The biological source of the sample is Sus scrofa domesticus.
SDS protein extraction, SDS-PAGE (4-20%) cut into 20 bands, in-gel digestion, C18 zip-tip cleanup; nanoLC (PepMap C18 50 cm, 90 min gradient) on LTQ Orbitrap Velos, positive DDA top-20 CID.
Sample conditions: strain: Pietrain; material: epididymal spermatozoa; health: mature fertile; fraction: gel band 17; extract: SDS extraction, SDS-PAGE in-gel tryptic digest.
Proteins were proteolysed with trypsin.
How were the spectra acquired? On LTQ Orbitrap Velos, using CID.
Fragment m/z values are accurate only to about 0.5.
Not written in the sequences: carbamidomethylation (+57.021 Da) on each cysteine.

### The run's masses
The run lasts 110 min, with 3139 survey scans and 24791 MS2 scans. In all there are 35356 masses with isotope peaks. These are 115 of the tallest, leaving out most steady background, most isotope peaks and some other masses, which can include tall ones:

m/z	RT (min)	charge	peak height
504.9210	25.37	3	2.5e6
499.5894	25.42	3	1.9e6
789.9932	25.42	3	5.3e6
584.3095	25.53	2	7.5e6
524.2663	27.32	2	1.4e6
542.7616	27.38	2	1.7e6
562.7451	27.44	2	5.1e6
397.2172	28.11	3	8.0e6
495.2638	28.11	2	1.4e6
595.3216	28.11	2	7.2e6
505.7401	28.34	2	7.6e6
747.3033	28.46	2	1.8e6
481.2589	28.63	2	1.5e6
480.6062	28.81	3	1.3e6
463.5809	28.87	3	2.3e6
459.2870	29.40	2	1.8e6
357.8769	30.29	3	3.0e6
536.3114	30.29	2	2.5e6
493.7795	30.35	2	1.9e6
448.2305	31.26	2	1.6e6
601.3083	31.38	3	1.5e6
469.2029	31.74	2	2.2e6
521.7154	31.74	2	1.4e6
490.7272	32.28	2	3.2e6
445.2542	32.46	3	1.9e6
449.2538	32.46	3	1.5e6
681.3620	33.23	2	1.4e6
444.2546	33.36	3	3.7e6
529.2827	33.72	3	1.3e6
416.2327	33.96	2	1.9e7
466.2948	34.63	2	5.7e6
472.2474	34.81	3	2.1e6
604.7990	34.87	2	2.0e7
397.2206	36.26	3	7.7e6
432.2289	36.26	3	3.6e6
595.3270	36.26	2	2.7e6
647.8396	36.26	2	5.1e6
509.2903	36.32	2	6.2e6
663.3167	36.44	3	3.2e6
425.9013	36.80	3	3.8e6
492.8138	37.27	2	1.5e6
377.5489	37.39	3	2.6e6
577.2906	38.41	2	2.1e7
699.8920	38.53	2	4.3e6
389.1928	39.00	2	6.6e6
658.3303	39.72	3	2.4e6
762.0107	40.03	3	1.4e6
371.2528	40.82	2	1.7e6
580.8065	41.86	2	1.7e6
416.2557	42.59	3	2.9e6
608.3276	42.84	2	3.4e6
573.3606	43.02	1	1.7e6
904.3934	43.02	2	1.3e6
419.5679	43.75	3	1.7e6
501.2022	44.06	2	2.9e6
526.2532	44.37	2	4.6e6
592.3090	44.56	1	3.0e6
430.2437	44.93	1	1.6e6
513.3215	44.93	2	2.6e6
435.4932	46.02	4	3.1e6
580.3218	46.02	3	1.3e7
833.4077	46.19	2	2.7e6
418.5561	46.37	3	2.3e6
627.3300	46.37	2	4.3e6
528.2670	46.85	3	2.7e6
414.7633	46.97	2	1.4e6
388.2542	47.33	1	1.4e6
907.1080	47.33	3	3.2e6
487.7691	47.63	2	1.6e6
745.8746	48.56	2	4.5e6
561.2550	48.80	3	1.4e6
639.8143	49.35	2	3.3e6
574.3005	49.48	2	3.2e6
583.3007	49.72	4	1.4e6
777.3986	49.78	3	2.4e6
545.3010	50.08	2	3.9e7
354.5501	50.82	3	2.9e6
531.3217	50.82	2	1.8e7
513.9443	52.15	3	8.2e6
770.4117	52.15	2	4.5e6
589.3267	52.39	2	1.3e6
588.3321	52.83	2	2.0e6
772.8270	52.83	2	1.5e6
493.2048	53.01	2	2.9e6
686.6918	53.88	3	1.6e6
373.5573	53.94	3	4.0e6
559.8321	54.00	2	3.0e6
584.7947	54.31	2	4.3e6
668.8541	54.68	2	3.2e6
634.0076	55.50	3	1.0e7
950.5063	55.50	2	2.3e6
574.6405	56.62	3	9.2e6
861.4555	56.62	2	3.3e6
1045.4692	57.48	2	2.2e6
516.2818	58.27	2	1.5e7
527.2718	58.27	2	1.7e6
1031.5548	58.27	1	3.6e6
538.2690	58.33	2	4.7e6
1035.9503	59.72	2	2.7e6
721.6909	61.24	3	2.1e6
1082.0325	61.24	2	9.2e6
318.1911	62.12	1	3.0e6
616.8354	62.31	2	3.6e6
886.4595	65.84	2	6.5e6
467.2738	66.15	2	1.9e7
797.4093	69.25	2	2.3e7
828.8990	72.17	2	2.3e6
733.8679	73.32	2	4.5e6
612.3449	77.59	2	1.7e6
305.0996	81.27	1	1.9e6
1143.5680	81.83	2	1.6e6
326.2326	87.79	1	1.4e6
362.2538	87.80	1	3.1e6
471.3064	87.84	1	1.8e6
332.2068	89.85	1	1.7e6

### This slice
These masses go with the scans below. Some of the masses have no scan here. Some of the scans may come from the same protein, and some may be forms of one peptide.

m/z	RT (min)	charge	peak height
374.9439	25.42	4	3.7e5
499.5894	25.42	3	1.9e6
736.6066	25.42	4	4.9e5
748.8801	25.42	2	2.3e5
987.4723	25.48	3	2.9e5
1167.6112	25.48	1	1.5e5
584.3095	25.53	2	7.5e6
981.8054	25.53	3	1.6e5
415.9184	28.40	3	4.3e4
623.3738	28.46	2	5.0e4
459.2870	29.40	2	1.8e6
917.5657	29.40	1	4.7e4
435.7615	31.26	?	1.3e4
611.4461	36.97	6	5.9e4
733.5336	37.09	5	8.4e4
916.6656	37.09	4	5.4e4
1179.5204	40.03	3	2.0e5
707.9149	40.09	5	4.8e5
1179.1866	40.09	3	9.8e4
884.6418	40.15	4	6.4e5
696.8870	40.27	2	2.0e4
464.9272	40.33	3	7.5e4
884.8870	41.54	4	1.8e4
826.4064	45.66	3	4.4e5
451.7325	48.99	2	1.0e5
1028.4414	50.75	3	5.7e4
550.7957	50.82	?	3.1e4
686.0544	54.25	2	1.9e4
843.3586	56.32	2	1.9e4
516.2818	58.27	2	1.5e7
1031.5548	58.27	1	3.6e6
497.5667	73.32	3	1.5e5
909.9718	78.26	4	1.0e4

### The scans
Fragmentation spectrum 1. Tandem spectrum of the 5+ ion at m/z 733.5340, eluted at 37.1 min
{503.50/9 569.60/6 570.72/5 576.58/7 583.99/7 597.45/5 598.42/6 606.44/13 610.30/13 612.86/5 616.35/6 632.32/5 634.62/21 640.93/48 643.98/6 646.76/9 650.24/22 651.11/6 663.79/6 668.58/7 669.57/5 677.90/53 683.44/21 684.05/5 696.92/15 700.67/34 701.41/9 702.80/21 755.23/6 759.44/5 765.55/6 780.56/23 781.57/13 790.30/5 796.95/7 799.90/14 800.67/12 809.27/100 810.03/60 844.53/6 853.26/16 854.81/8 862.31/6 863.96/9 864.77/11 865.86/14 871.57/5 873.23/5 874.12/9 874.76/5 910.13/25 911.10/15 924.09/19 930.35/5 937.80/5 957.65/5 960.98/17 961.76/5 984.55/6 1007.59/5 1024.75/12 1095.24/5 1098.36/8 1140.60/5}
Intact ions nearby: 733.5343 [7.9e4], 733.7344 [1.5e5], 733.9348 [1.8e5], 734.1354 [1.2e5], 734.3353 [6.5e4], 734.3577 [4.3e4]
Peptide: GLAEGDHGFHVHQFGDNTQGCTSAGPHFNPESKK
Match confidence: 0.90
Other candidates: n/a
Protein: Superoxide dismutase [Cu-Zn] (SOD1, P04178)
Identified fragments: y11++ = 606.44, b18+++ = 640.93, b19+++ = 683.44, y13++ = 700.67, y14++ = 780.56, y15++ = 809.27, b16++ = 853.26, b17++ = 910.13, b19++ = 1024.75, y10+ = 1140.60

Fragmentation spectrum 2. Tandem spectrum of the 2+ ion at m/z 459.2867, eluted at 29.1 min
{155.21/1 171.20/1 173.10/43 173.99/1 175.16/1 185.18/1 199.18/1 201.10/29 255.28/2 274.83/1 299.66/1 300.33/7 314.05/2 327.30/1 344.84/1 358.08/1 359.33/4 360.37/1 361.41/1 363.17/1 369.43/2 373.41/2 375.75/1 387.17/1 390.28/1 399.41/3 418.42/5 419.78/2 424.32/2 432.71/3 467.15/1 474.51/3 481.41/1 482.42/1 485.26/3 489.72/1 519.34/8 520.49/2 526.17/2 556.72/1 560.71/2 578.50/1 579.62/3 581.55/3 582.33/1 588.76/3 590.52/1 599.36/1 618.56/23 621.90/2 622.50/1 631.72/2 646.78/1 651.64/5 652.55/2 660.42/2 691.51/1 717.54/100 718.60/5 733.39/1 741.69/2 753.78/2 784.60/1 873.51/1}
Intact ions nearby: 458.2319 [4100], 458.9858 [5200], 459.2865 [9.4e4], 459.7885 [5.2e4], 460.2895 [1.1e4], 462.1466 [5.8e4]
Peptide: TVVVTGTIK
Match confidence: 0.99
Other candidates: n/a
Protein: a variant or close relative of Superoxide dismutase [Cu-Zn] (SOD1, P04178)
Identified fragments: a2+ = 173.10, b2+ or y4-H2O++ = 201.10, b3+ = 300.33, y7++ = 359.33, b4+ = 399.41, y4+ = 418.42, y5+ = 519.34, y5+ isotope = 520.49, y6+ = 618.56, y7+ = 717.54, y7+ isotope = 718.60

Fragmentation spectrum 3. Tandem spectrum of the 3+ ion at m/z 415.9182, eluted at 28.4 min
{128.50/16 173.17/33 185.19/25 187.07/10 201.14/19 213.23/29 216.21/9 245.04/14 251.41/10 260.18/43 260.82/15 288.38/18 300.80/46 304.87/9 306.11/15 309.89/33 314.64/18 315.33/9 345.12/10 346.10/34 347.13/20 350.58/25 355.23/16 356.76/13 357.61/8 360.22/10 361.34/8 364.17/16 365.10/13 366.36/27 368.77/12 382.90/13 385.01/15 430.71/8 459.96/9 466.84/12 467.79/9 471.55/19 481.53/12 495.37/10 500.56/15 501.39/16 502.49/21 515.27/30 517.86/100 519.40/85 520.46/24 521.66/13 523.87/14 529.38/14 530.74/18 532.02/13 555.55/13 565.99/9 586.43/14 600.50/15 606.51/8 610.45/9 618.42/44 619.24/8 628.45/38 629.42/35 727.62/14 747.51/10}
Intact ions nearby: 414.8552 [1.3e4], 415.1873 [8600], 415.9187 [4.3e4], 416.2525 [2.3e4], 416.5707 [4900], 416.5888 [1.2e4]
Peptide: GEKTVLVTGTIK
Match confidence: 0.99
Other candidates: n/a
Protein: Superoxide dismutase [Cu-Zn] (SOD1, P04178)
Identified fragments: b2+ = 187.07, y2+ = 260.18, y6++ = 309.89, b6++ = 314.64, b7++ = 364.17, y7++ = 366.36, b5+ = 515.27, y5+ = 519.40, y5+ isotope = 520.46, y6+ = 618.42, y6+ isotope = 619.24, b6+ = 628.45

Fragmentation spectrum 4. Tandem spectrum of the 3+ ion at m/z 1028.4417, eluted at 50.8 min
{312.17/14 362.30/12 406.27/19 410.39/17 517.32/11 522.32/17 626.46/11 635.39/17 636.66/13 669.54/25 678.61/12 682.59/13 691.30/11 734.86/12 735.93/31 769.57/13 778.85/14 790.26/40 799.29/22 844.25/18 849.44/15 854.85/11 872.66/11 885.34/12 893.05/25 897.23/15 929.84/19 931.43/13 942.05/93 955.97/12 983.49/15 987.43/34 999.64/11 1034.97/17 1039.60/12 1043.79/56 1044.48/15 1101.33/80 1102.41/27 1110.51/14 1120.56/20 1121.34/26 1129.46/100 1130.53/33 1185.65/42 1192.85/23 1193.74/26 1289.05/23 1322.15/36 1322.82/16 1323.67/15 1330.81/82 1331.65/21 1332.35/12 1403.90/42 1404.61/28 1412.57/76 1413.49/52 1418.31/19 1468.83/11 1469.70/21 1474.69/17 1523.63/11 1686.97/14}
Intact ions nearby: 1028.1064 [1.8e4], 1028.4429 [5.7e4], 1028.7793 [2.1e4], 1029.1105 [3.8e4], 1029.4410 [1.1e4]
Peptide: no peptide assigned

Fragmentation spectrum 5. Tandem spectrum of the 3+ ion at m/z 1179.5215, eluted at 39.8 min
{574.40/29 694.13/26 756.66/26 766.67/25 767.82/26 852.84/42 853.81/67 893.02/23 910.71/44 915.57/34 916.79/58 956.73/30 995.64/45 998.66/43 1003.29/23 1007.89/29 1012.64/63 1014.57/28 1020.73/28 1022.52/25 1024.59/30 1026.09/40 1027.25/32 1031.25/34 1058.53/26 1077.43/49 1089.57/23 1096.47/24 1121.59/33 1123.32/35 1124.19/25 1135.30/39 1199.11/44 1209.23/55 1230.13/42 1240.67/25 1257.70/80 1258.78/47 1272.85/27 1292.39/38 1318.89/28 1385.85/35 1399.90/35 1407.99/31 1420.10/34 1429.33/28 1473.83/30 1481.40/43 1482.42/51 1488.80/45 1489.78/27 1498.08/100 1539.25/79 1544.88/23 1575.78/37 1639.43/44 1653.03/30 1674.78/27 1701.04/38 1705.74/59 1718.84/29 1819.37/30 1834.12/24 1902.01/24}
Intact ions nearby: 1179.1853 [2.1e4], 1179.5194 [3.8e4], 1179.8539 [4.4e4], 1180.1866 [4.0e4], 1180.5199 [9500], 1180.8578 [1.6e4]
Peptide: GLAEGDHGFHVHQFGDN(deam)TQGCTSAGPHFNPESK
Match confidence: 0.30
Other candidates: GLAEGDHGFHVHQFGDNTQ(deam)GCTSAGPHFNPESK, probability 0.25; GLAEGDHGFHVHQFGDNTQGCTSAGPHFN(deam)PESK, probability 0.20; GLAEGDHGFHVHQFGDNTQGCTSAGPHFNPESK via the M+1 peak, probability 0.10
Protein: Superoxide dismutase [Cu-Zn] (SOD1, P04178)
Identified fragments (first sequence): y5+ = 574.40, b16++ = 852.84, b17++ = 910.71, y17++ = 916.79, y19++ = 1003.29, y9+ = 1012.64, y22++ = 1209.23, b12+ = 1257.70, b13+ = 1385.85, y26++ = 1429.33, b28++ = 1482.42, y14+ = 1488.80, y14+ isotope = 1489.78, y27++ = 1498.08, b29++ = 1539.25, y31-H2O++ = 1674.78

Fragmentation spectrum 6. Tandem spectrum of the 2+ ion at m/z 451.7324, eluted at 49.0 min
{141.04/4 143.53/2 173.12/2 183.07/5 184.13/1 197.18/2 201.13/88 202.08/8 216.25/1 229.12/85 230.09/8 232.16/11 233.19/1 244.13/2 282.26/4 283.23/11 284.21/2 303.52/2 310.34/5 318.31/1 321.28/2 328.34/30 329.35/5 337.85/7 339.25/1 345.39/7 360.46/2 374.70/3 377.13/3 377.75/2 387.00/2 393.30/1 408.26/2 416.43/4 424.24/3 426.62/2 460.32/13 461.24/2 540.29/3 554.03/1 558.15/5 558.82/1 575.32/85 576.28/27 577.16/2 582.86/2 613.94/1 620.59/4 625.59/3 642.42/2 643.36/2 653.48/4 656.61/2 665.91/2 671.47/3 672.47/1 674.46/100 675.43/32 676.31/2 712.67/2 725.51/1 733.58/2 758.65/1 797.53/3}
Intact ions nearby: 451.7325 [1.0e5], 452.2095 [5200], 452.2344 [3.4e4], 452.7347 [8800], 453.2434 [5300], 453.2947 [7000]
Peptide: DLVDDIGR
Match confidence: 0.98
Other candidates: n/a
Protein: Phospholipid-transporting ATPase (ATP8B3, A0A8D1JCE4)
Identified fragments: a2+ = 201.13, b2+ = 229.12, y2+ = 232.16, b3-H2O+ = 310.34, b3+ = 328.34, y6++ = 337.85, y3+ = 345.39, y4+ = 460.32, y4+ isotope = 461.24, b5-H2O+ = 540.29, y5+ = 575.32, y5+ isotope = 576.28, b6-H2O+ = 653.48, b6+ = 671.47, b6+ isotope = 672.47, y6+ = 674.46, y6+ isotope = 675.43

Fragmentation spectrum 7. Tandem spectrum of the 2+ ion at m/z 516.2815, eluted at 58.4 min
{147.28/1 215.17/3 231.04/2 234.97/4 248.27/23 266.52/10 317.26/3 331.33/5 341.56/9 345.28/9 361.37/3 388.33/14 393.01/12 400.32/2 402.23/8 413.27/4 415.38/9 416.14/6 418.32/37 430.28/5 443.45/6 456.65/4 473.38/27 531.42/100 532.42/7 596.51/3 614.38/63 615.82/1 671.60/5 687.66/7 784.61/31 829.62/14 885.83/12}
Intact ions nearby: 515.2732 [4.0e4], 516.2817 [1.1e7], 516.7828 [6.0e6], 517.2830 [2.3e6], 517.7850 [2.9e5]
Peptide: LACGVIGITQ
Match confidence: 0.99
Other candidates: n/a
Protein: Superoxide dismutase [Cu-Zn] (SOD1, P04178)
Identified fragments: y1+ = 147.28, y2+ = 248.27, a3+ = 317.26, b3+ = 345.28, y3+ = 361.37, y4-H2O+ = 400.32, b4+ = 402.23, y4+ = 418.32, a5+ = 473.38, y5+ = 531.42, y5+ isotope = 532.42, b6-H2O+ = 596.51, b6+ = 614.38, b7+ = 671.60, y7+ = 687.66, b8+ = 784.61, y8-H2O+ = 829.62, b9+ = 885.83

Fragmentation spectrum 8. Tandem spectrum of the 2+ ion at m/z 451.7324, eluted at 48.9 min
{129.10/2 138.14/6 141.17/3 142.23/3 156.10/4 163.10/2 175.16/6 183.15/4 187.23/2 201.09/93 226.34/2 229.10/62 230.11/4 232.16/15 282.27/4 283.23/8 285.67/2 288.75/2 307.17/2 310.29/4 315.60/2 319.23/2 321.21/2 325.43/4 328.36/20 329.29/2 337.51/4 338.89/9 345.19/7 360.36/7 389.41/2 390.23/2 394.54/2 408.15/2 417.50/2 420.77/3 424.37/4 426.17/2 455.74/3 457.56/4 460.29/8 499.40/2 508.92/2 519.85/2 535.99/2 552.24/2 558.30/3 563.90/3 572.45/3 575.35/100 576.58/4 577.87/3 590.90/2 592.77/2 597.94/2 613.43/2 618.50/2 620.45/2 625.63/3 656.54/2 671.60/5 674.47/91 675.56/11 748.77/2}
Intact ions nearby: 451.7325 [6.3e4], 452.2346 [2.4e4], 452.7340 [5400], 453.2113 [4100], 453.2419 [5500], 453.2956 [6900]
Same precursor as scan 6 and at about the same time. Shared peaks include scan 6's b2+, b3+, y2+, y3+, y4+, y5+ and y6+.
Peptide: DLVDDIGR
Match confidence: 0.98
Other candidates: n/a
Protein: Phospholipid-transporting ATPase (ATP8B3, A0A8D1JCE4)
Identified fragments: y1+ = 175.16, a2+ = 201.09, b2+ = 229.10, y2+ = 232.16, b3-H2O+ = 310.29, b3+ = 328.36, y3+ = 345.19, y4+ = 460.29, y5+ = 575.35, y6+ = 674.47, y6+ isotope = 675.56

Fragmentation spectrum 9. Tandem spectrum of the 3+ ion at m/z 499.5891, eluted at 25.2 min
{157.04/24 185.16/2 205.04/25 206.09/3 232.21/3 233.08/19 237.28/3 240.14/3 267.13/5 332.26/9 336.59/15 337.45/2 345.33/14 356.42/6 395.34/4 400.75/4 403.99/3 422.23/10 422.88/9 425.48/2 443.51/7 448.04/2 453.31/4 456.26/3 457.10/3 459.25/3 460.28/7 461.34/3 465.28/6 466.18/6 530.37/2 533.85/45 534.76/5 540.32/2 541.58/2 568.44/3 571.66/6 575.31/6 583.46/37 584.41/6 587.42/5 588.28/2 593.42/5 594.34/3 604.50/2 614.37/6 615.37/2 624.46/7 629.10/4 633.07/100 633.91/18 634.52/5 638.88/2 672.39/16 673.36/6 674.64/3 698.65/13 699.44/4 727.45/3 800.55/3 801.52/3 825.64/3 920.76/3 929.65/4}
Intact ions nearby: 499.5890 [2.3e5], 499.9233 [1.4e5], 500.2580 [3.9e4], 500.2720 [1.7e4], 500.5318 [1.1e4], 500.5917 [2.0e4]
Peptide: TMVVHEKPDDLGR
Match confidence: 0.99
Other candidates: n/a
Protein: Superoxide dismutase [Cu-Zn] (SOD1, P04178)
Identified fragments: a2+ = 205.04, y2+ = 232.21, b2+ = 233.08, b3+ = 332.26, y6++ = 336.59, y3+ = 345.33, y7++ = 400.75, y4+ = 460.28, y4+ isotope = 461.34, y8++ = 465.28, y9++ = 533.85, y5+ = 575.31, y10++ = 583.46, y11++ = 633.07, y6+ = 672.39, y6+ isotope = 673.36, y12++ = 698.65, y7+ = 800.55, y8+ = 929.65

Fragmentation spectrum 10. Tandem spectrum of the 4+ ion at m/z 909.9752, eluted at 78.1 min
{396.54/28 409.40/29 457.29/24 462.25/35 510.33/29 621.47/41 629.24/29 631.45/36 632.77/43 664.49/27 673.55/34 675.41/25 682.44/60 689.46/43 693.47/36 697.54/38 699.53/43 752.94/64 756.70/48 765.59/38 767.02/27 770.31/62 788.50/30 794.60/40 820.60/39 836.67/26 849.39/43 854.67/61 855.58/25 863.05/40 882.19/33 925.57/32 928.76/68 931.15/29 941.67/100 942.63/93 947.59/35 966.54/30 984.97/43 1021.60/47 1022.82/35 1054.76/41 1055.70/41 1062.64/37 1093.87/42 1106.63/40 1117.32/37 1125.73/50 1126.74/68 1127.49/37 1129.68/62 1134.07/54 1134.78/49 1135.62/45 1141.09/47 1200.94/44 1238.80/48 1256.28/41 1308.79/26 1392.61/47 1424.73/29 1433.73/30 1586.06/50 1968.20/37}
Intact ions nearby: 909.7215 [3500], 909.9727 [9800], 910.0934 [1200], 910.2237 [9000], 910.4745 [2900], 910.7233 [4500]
Peptide: HVGDLGNVTAGKDGVATVYIEDSVIALSGDHSIIGR via the M+1 peak
Match confidence: 0.99
Other candidates: n/a
Protein: Superoxide dismutase [Cu-Zn] (SOD1, P04178)
Identified fragments: b4+ = 409.40, y6-H2O+ = 664.49, b7-H2O+ = 675.41, y6+ = 682.44, b7+ = 693.47, y8-H2O+ = 836.67, y8+ = 854.67, y8+ isotope = 855.58, y9+ = 941.67, b29+++ or b10-NH3+ = 947.59, b20++ = 984.97, b11+ = 1021.60, y10+ = 1054.76, b22++ = 1106.63, y11+ = 1125.73, y34+++ = 1134.07, y12+ = 1238.80, b25++ = 1256.28, y14+ = 1424.73, b20+ = 1968.20

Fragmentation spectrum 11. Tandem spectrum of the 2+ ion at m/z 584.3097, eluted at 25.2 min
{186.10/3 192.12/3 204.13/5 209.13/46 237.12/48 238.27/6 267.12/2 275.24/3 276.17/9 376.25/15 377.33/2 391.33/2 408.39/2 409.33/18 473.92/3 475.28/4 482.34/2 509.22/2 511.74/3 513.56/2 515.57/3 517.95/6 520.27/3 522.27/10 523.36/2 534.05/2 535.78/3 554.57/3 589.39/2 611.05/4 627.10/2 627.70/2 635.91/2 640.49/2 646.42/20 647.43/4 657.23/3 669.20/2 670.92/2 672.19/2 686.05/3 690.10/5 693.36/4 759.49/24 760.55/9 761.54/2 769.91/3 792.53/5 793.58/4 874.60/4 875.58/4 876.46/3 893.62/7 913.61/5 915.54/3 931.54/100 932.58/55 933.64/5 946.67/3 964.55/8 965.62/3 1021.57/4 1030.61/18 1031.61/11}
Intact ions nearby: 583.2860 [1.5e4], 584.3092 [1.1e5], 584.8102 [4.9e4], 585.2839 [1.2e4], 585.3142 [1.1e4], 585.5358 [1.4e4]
Peptide: HVGDLGNVTAGK
Match confidence: 0.99
Other candidates: n/a
Protein: Superoxide dismutase [Cu-Zn] (SOD1, P04178)
Identified fragments: y2+ = 204.13, a2+ = 209.13, b2+ = 237.12, y3+ = 275.24, b3-H2O+ = 276.17, y4+ = 376.25, y4+ isotope = 377.33, b4+ = 409.33, y5+ = 475.28, b5+ = 522.27, b5+ isotope = 523.36, y6+ = 589.39, y7+ = 646.42, y7+ isotope = 647.43, b7+ = 693.36, y8+ = 759.49, y8+ isotope = 760.55, b8+ = 792.53, y9+ = 874.60, b9+ = 893.62, y10-H2O+ = 913.61, y10+ = 931.54, y10+ isotope = 932.58, b10+ = 964.55, b10+ isotope = 965.62, b11+ = 1021.57, y11+ = 1030.61, y11+ isotope = 1031.61

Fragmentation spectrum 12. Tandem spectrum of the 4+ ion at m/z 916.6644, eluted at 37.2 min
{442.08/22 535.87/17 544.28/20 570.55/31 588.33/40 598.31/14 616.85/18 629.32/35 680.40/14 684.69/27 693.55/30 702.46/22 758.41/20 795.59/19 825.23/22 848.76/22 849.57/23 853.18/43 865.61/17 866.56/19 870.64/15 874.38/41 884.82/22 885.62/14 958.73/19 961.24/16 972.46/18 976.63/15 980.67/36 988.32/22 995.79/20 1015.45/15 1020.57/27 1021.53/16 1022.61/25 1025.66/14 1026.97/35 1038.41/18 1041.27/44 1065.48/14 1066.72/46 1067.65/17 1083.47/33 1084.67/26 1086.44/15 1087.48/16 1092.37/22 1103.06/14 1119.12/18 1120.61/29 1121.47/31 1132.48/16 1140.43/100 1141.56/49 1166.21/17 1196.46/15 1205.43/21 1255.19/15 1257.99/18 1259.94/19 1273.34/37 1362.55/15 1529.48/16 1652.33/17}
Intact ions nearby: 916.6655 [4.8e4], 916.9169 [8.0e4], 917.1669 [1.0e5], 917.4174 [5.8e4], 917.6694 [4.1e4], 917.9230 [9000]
Peptide: GLAEGDHGFHVHQFGDNTQGCTSAGPHFNPESKK
Match confidence: 0.99
Other candidates: n/a
Protein: Superoxide dismutase [Cu-Zn] (SOD1, P04178)
Identified fragments: y5+ = 588.33, b12++ = 629.32, b7+ = 680.40, b13++ = 693.55, y6+ = 702.46, b15++ = 795.59, y7+ = 849.57, b16++ = 853.18, y26+++ = 976.63, y18++ = 980.67, b28+++ = 988.32, y27+++ = 995.79, b19-H2O++ = 1015.45, y19++ = 1038.41, y28+++ = 1041.27, y20++ = 1066.72, y9+ = 1083.47, y9+ isotope = 1084.67, b11+ = 1120.61, y10+ or y21++ = 1140.43

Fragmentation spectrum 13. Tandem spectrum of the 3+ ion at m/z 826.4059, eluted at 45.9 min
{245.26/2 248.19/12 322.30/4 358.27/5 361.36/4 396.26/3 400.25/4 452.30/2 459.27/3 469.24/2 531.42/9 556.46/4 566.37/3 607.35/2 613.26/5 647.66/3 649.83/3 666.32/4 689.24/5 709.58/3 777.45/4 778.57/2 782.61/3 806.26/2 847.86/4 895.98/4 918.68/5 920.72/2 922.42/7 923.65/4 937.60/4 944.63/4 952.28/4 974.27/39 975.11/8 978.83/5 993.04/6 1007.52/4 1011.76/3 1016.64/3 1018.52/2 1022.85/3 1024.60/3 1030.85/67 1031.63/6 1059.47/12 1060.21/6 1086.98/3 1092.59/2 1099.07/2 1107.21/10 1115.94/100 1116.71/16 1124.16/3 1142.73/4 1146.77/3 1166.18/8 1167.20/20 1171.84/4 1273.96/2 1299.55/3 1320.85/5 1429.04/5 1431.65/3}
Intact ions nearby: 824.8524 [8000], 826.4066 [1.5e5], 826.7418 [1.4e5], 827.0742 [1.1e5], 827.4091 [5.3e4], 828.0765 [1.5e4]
Compared with scan 7, the neutral mass is about 1445.65 Da heavier. Shared peaks include scan 7's y2+, y3+ and y5+.
Peptide: GGNEESTKTGNAGSRLACGVIGITQ
Match confidence: 0.99
Other candidates: n/a
Protein: Superoxide dismutase [Cu-Zn] (SOD1, P04178)
Identified fragments: y2+ = 248.19, b4+ = 358.27, y3+ = 361.36, a5+ = 459.27, b5-H2O+ = 469.24, y5+ = 531.42, b18++ = 895.98, y9+ = 918.68, b20++ = 974.27, b21++ = 1030.85, b22++ = 1059.47, b23++ = 1115.94, b24++ = 1166.18

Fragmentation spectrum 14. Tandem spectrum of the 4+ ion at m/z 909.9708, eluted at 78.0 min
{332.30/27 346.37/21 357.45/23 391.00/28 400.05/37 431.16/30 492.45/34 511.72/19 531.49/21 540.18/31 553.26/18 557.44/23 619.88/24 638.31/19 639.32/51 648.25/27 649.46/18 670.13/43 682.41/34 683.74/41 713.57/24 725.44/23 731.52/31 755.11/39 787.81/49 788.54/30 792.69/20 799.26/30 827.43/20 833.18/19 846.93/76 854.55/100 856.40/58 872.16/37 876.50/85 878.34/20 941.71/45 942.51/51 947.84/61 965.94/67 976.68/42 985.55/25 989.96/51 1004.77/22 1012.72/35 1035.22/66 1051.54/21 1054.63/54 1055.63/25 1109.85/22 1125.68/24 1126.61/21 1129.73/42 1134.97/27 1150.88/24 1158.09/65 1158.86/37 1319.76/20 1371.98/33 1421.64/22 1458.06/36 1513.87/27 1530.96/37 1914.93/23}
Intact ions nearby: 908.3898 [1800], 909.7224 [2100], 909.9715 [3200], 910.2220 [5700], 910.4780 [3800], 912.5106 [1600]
Peptide: HVGDLGN(deam)VTAGKDGVATVYIEDSVIALSGDHSIIGR
Match confidence: 0.55
Other candidates: HVGDLGNVTAGKDGVATVYIEDSVIALSGDHSIIGR via the M+1 peak, probability 0.20
Protein: Superoxide dismutase [Cu-Zn] (SOD1, P04178), if the peptide is right
Identified fragments (first sequence): b11++ = 511.72, y6+ = 682.41, b18++ = 846.93, y8+ = 854.55, b9-H2O+ = 876.50, y9+ = 941.71, b29+++ = 947.84, y10+ = 1054.63, y10+ isotope = 1055.63, y11+ = 1125.68, y11+ isotope = 1126.61, b23++ or b12+ = 1150.88, y22++ = 1158.09, y13-H2O+ = 1319.76

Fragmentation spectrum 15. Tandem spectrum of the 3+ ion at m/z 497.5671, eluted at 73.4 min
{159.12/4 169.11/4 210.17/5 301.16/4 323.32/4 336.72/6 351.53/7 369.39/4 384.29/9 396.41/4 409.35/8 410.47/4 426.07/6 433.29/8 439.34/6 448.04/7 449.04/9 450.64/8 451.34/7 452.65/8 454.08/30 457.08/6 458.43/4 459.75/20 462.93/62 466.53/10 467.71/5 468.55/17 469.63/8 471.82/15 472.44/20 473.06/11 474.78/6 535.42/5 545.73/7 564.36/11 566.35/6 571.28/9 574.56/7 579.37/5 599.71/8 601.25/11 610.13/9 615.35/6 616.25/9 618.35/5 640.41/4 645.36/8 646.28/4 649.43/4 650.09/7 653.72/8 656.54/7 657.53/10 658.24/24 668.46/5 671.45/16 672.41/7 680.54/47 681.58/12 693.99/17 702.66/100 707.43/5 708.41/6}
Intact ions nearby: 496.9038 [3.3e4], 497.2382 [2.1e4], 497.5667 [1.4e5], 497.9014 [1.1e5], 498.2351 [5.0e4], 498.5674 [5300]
Peptide: unknown

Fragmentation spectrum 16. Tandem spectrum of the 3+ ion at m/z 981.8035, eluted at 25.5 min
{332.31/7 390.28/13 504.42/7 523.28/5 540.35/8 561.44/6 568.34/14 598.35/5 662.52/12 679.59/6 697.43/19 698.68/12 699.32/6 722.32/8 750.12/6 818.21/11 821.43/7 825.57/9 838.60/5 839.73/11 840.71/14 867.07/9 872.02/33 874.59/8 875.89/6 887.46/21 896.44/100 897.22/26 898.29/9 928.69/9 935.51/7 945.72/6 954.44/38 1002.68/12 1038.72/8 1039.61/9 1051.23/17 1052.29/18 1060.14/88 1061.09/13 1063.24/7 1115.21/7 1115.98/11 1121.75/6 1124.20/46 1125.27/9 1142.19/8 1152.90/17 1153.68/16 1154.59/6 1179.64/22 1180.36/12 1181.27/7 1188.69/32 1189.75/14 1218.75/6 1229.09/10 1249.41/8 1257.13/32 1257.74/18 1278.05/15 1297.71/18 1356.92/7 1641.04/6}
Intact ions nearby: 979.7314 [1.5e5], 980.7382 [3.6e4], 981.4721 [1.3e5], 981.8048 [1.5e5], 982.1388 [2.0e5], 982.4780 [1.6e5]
Compared with scan 9, the neutral mass is about 1446.64 Da heavier. Recurring here: that scan's b3+. Moved by the same mass, divided by the ion's charge: that scan's y6++ to 1060.14 (y21++ here), y7++ to 1124.20 (y22++ here), y8++ to 1188.69 (y23++ here), y9++ to 1257.13 (y24++ here).
Peptide: TMVVHEKPDDLGRGGN(deam)EESTKTGNAGSR
Match confidence: 0.70
Other candidates: TMVVHEKPDDLGRGGNEESTKTGN(deam)AGSR, probability 0.05
Protein: Superoxide dismutase [Cu-Zn] (SOD1, P04178), if the peptide is right
Identified fragments (first sequence): b3+ = 332.31, y4+ = 390.28, y5+ = 504.42, a5+ = 540.35, y6+ = 561.44, b5+ = 568.34, y18+++ = 598.35, b6+ = 697.43, y22+++ = 750.12, b7+ = 825.57, y24+++ = 838.60, y9-NH3+ = 874.59, y18-H2O++ = 887.46, y18++ = 896.44, y19++ = 954.44, y20-H2O++ = 1002.68, y21-H2O++ = 1051.23, y21++ = 1060.14, y22-H2O++ = 1115.21, y22++ = 1124.20, y23-H2O++ = 1179.64, y23++ = 1188.69, y12-H2O+ = 1218.75, y24++ = 1257.13, b24++ = 1278.05, y25-H2O++ = 1297.71

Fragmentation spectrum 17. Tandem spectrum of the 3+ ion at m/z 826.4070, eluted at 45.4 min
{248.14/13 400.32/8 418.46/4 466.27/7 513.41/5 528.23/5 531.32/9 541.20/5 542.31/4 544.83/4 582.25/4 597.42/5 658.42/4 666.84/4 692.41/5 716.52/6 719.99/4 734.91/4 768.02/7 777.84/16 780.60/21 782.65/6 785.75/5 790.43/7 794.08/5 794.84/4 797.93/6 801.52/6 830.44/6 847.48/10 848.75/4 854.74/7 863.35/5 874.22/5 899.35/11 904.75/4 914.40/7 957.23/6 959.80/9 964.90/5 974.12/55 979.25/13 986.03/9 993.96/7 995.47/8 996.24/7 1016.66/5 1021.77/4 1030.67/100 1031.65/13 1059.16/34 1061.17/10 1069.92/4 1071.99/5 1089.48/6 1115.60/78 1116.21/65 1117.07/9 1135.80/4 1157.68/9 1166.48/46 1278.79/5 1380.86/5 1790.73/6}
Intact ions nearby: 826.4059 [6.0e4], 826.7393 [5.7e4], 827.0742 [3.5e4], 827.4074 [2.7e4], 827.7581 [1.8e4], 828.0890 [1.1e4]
Same precursor as scan 13. Recurring here: scan 13's b20++, b21++, b22++, b23++, b24++, y2+ and y5+.
Peptide: GGNEESTKTGNAGSRLACGVIGITQ
Match confidence: 0.99
Other candidates: n/a
Protein: Superoxide dismutase [Cu-Zn] (SOD1, P04178)
Identified fragments: y2+ = 248.14, y4-H2O+ = 400.32, y5-H2O+ = 513.41, y5+ = 531.32, b24+++ = 777.84, b16++ = 780.60, y8-NH3+ = 830.44, y8+ = 847.48, b20++ = 974.12, b21++ = 1030.67, b22++ = 1059.16, b23++ = 1115.60, b24++ = 1166.48, b18+ = 1790.73

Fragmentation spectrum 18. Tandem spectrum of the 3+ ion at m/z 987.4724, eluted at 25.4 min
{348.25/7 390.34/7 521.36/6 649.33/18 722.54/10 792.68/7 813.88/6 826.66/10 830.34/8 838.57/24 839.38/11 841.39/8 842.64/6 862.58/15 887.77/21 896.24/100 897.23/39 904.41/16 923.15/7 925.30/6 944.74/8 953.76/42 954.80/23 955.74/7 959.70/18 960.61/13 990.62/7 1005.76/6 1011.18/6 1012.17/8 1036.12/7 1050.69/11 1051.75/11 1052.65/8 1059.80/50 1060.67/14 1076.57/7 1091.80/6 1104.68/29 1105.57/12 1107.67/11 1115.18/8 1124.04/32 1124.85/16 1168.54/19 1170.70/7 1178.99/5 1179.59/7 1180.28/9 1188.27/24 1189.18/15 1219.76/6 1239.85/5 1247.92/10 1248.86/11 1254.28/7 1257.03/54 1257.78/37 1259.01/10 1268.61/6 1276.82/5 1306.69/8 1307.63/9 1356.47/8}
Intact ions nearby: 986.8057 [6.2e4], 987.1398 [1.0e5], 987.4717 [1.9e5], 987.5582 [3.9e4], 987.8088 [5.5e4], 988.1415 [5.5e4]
Peptide: TM(ox)VVHEKPDDLGRGGNEESTKTGNAGSR via the M+2 peak
Match confidence: 0.50
Other candidates: TM(ox)VVHEKPDDLGRGGN(deam)EESTKTGNAGSR via the M+1 peak, probability 0.35
Protein: Superoxide dismutase [Cu-Zn] (SOD1, P04178)
Identified fragments (first sequence): b3+ = 348.25, y4+ = 390.34, y17-H2O++ = 830.34, b7+ = 841.39, y18++ = 896.24, y26+++ = 904.41, y19++ = 953.76, y20++ = 1011.18, y21-H2O++ = 1050.69, y21++ = 1059.80, y11+ = 1107.67, y22++ = 1124.04, b10+ = 1168.54, y23++ = 1188.27, y24++ = 1257.03

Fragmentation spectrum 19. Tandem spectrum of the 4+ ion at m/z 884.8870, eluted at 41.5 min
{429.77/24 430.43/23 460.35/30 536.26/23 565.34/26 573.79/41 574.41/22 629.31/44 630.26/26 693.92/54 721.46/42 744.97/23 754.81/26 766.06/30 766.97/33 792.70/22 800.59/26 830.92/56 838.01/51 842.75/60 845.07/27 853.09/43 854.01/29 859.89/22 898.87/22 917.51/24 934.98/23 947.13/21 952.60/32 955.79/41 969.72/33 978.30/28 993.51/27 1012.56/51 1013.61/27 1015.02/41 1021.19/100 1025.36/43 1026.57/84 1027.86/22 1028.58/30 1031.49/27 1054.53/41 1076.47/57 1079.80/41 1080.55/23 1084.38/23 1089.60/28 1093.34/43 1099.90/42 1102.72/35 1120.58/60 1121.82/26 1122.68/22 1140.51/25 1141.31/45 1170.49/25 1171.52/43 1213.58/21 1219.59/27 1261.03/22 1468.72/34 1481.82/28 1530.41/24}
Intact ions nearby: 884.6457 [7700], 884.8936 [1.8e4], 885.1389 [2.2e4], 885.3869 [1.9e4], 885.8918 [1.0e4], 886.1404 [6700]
Against scan 12, the neutral mass is about 127.11 Da lighter. Shared peaks include scan 12's b11+, b12++ and b16++.
Peptide: GLAEGDHGFHVHQFGDNTQ(deam)GCTSAGPHFNPESK
Match confidence: 0.70
Other candidates: GLAEGDHGFHVHQFGDN(deam)TQGCTSAGPHFNPESK, probability 0.20
Protein: Superoxide dismutase [Cu-Zn] (SOD1, P04178)
Identified fragments (first sequence): y7++ = 429.77, y4+ = 460.35, y16+++ = 573.79, y5+ = 574.41, b12++ = 629.31, y6+ = 721.46, y14++ = 744.97, b14++ = 766.97, b24+++ = 842.75, b16++ = 853.09, y16++ = 859.89, y8+ = 955.79, y9+ = 1012.56, y9+ isotope = 1013.61, b19++ = 1025.36, b29+++ = 1026.57, y20++ = 1076.47, b11+ = 1120.58, y21++ = 1140.51, y11+ = 1170.49, b29-H2O++ = 1530.41

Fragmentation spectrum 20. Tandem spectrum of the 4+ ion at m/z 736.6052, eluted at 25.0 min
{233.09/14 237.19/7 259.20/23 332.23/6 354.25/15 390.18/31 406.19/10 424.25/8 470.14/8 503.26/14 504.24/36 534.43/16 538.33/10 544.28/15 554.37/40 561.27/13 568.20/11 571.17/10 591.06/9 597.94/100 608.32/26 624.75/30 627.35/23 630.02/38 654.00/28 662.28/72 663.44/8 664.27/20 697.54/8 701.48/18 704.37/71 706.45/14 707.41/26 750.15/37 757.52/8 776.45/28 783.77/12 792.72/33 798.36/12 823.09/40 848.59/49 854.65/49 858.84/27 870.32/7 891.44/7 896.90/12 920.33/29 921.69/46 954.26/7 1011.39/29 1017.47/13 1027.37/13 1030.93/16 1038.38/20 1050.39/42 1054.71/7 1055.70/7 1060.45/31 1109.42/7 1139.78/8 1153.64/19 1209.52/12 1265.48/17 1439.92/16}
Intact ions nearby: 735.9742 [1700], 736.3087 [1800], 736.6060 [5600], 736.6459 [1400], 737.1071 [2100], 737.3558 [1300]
Peptide: TMVVHEKPDDLGRGGN(deam)EESTKTGNAGSR
Match confidence: 0.80
Other candidates: TMVVHEKPDDLGRGGNEESTKTGNAGSR via the M+1 peak, probability 0.10
Protein: Superoxide dismutase [Cu-Zn] (SOD1, P04178)
Identified fragments (first sequence): b2+ = 233.09, b3+ = 332.23, y4+ = 390.18, y5+ = 504.24, y6-NH3+ = 544.28, y6+ = 561.27, b5+ = 568.20, y18+++ = 597.94, y7+ = 662.28, y7+ isotope = 663.44, b6+ = 697.54, y22+++ = 750.15, y23+++ = 792.72, b16++ = 854.65, y9+ = 891.44, y18++ = 896.90, y19++ = 954.26, y20++ = 1011.39, b19++ = 1027.37, y21++ = 1060.45, b11+ = 1265.48

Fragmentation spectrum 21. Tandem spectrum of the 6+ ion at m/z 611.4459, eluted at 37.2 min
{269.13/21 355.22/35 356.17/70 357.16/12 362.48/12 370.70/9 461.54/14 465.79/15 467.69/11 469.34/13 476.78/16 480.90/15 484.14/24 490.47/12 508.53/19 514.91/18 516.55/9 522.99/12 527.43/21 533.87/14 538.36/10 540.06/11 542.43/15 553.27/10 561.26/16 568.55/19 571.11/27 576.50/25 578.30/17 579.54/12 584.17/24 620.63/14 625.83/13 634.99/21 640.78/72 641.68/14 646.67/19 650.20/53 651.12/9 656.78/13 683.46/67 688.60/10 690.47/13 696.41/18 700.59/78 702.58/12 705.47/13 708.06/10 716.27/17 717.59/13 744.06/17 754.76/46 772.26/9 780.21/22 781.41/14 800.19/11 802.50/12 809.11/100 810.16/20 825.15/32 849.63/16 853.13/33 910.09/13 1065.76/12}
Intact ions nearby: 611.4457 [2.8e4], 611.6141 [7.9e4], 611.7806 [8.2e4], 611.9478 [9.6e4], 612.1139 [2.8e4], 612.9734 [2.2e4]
Same neutral mass as scan 1, in a different charge state and at about the same time. The peaks in common include that scan's b16++, b17++, b18+++, b19+++, y13++ and y15++.
Peptide: GLAEGDHGFHVHQFGDNTQGCTSAGPHFNPESKK
Match confidence: 0.90
Other candidates: n/a
Protein: Superoxide dismutase [Cu-Zn] (SOD1, P04178)
Identified fragments: y9++ = 542.43, b18+++ = 640.78, y12++ = 650.20, b19+++ = 683.46, y13++ = 700.59, b20+++ or y6+ = 702.58, y15++ = 809.11, y7+ = 849.63, b16++ = 853.13, b17++ = 910.09

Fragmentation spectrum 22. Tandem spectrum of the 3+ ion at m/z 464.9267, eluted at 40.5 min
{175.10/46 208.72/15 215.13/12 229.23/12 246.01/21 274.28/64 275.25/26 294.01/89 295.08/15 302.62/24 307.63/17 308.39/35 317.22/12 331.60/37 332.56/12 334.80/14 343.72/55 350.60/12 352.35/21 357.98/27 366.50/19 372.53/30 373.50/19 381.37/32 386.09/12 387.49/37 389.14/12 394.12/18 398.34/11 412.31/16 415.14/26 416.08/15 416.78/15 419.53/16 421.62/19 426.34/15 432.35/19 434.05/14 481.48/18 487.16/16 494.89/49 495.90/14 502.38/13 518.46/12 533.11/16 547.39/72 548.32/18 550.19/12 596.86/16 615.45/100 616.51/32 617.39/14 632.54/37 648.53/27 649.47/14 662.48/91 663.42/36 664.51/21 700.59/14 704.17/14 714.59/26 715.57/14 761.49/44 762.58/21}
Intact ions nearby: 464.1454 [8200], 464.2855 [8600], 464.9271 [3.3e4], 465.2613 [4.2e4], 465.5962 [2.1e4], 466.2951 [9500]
Peptide: KLFSGVPIM(ox)TQR
Match confidence: 0.90
Other candidates: n/a
Protein: COP9 signalosome complex subunit 4 (COPS4, A0A4X1TNJ1)
Identified fragments: y1+ = 175.10, y6++ = 381.37, b6+ = 632.54, y6+ = 761.49, y6+ isotope = 762.58

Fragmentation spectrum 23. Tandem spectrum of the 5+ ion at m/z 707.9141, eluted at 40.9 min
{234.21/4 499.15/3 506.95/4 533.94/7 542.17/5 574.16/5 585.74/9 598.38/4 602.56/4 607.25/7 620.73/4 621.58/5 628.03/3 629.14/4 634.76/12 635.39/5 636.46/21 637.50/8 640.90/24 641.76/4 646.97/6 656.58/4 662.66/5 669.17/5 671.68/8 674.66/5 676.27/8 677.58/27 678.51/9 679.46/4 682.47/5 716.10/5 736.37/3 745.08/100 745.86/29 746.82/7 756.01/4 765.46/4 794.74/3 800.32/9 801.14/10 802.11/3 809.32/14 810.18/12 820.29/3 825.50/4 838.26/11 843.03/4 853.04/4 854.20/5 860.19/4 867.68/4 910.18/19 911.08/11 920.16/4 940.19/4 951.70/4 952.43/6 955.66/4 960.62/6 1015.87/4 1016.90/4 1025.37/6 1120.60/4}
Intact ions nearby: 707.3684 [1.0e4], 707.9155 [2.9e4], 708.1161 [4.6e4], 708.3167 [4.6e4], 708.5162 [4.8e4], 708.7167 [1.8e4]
Relative to scan 12, this peptide measures about 128.09 Da lighter. Recurring here: that scan's b11+ and b16++. Moved by the same mass: that scan's y6+ to 574.16 (y5+ here).
Peptide: GLAEGDHGFHVHQFGDNTQGCTSAGPHFNPESK
Match confidence: 0.90
Other candidates: n/a
Protein: Superoxide dismutase [Cu-Zn] (SOD1, P04178)
Identified fragments: y2+ = 234.21, y5+ = 574.16, y11++ = 585.74, y12++ = 636.46, b18+++ = 640.90, y14++ = 745.08, y15++ = 809.32, b16++ = 853.04, b17++ = 910.18, b18++ = 960.62, b11+ = 1120.60

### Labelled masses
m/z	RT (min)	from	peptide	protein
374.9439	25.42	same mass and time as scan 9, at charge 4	TMVVHEKPDDLGR	SOD1
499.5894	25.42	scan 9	TMVVHEKPDDLGR	SOD1
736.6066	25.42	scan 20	TMVVHEKPDDLGRGGN(deam)EESTKTGNAGSR (uncertain)	SOD1
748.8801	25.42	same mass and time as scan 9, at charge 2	TMVVHEKPDDLGR	SOD1
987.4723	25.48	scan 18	TM(ox)VVHEKPDDLGRGGNEESTKTGNAGSR via the M+2 peak (uncertain)	SOD1
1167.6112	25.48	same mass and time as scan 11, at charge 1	HVGDLGNVTAGK	SOD1
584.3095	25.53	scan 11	HVGDLGNVTAGK	SOD1
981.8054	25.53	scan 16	TMVVHEKPDDLGRGGN(deam)EESTKTGNAGSR (uncertain)	SOD1, if the peptide is right
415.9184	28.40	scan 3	GEKTVLVTGTIK	SOD1
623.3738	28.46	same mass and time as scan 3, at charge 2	GEKTVLVTGTIK	SOD1
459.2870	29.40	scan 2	TVVVTGTIK	a variant or close relative of SOD1
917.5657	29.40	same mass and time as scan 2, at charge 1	TVVVTGTIK	a variant or close relative of SOD1
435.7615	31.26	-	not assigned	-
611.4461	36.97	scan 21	GLAEGDHGFHVHQFGDNTQGCTSAGPHFNPESKK	SOD1
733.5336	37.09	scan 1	GLAEGDHGFHVHQFGDNTQGCTSAGPHFNPESKK	SOD1
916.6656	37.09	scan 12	GLAEGDHGFHVHQFGDNTQGCTSAGPHFNPESKK	SOD1
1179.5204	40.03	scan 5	GLAEGDHGFHVHQFGDN(deam)TQGCTSAGPHFNPESK (modification uncertain)	SOD1
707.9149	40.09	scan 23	GLAEGDHGFHVHQFGDNTQGCTSAGPHFNPESK	SOD1
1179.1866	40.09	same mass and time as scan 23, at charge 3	GLAEGDHGFHVHQFGDNTQGCTSAGPHFNPESK	SOD1
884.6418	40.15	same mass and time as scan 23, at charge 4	GLAEGDHGFHVHQFGDNTQGCTSAGPHFNPESK	SOD1
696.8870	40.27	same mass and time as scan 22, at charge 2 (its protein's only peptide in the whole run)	KLFSGVPIM(ox)TQR	COPS4 (rests on one peptide)
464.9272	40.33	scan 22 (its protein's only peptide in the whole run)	KLFSGVPIM(ox)TQR	COPS4 (rests on one peptide)
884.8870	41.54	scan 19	GLAEGDHGFHVHQFGDNTQ(deam)GCTSAGPHFNPESK (site uncertain)	SOD1
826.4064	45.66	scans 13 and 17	GGNEESTKTGNAGSRLACGVIGITQ	SOD1
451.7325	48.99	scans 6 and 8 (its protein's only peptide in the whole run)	DLVDDIGR	ATP8B3 (rests on one peptide)
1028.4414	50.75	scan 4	not assigned	-
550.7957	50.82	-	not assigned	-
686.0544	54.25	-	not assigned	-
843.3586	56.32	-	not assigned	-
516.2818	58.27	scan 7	LACGVIGITQ	SOD1
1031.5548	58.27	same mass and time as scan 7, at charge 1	LACGVIGITQ	SOD1
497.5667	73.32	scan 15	not assigned	-
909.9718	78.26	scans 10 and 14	HVGDLGNVTAGKDGVATVYIEDSVIALSGDHSIIGR via the M+1 peak	SOD1

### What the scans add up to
- Scans 1, 2, 3, 5, 7, 9, 10, 11, 12, 13, 17, 18, 19, 20, 21 and 23: 10 peptides of Superoxide dismutase [Cu-Zn] (SOD1, P04178) or of its close relatives. Scans 14 and 16 may belong here too.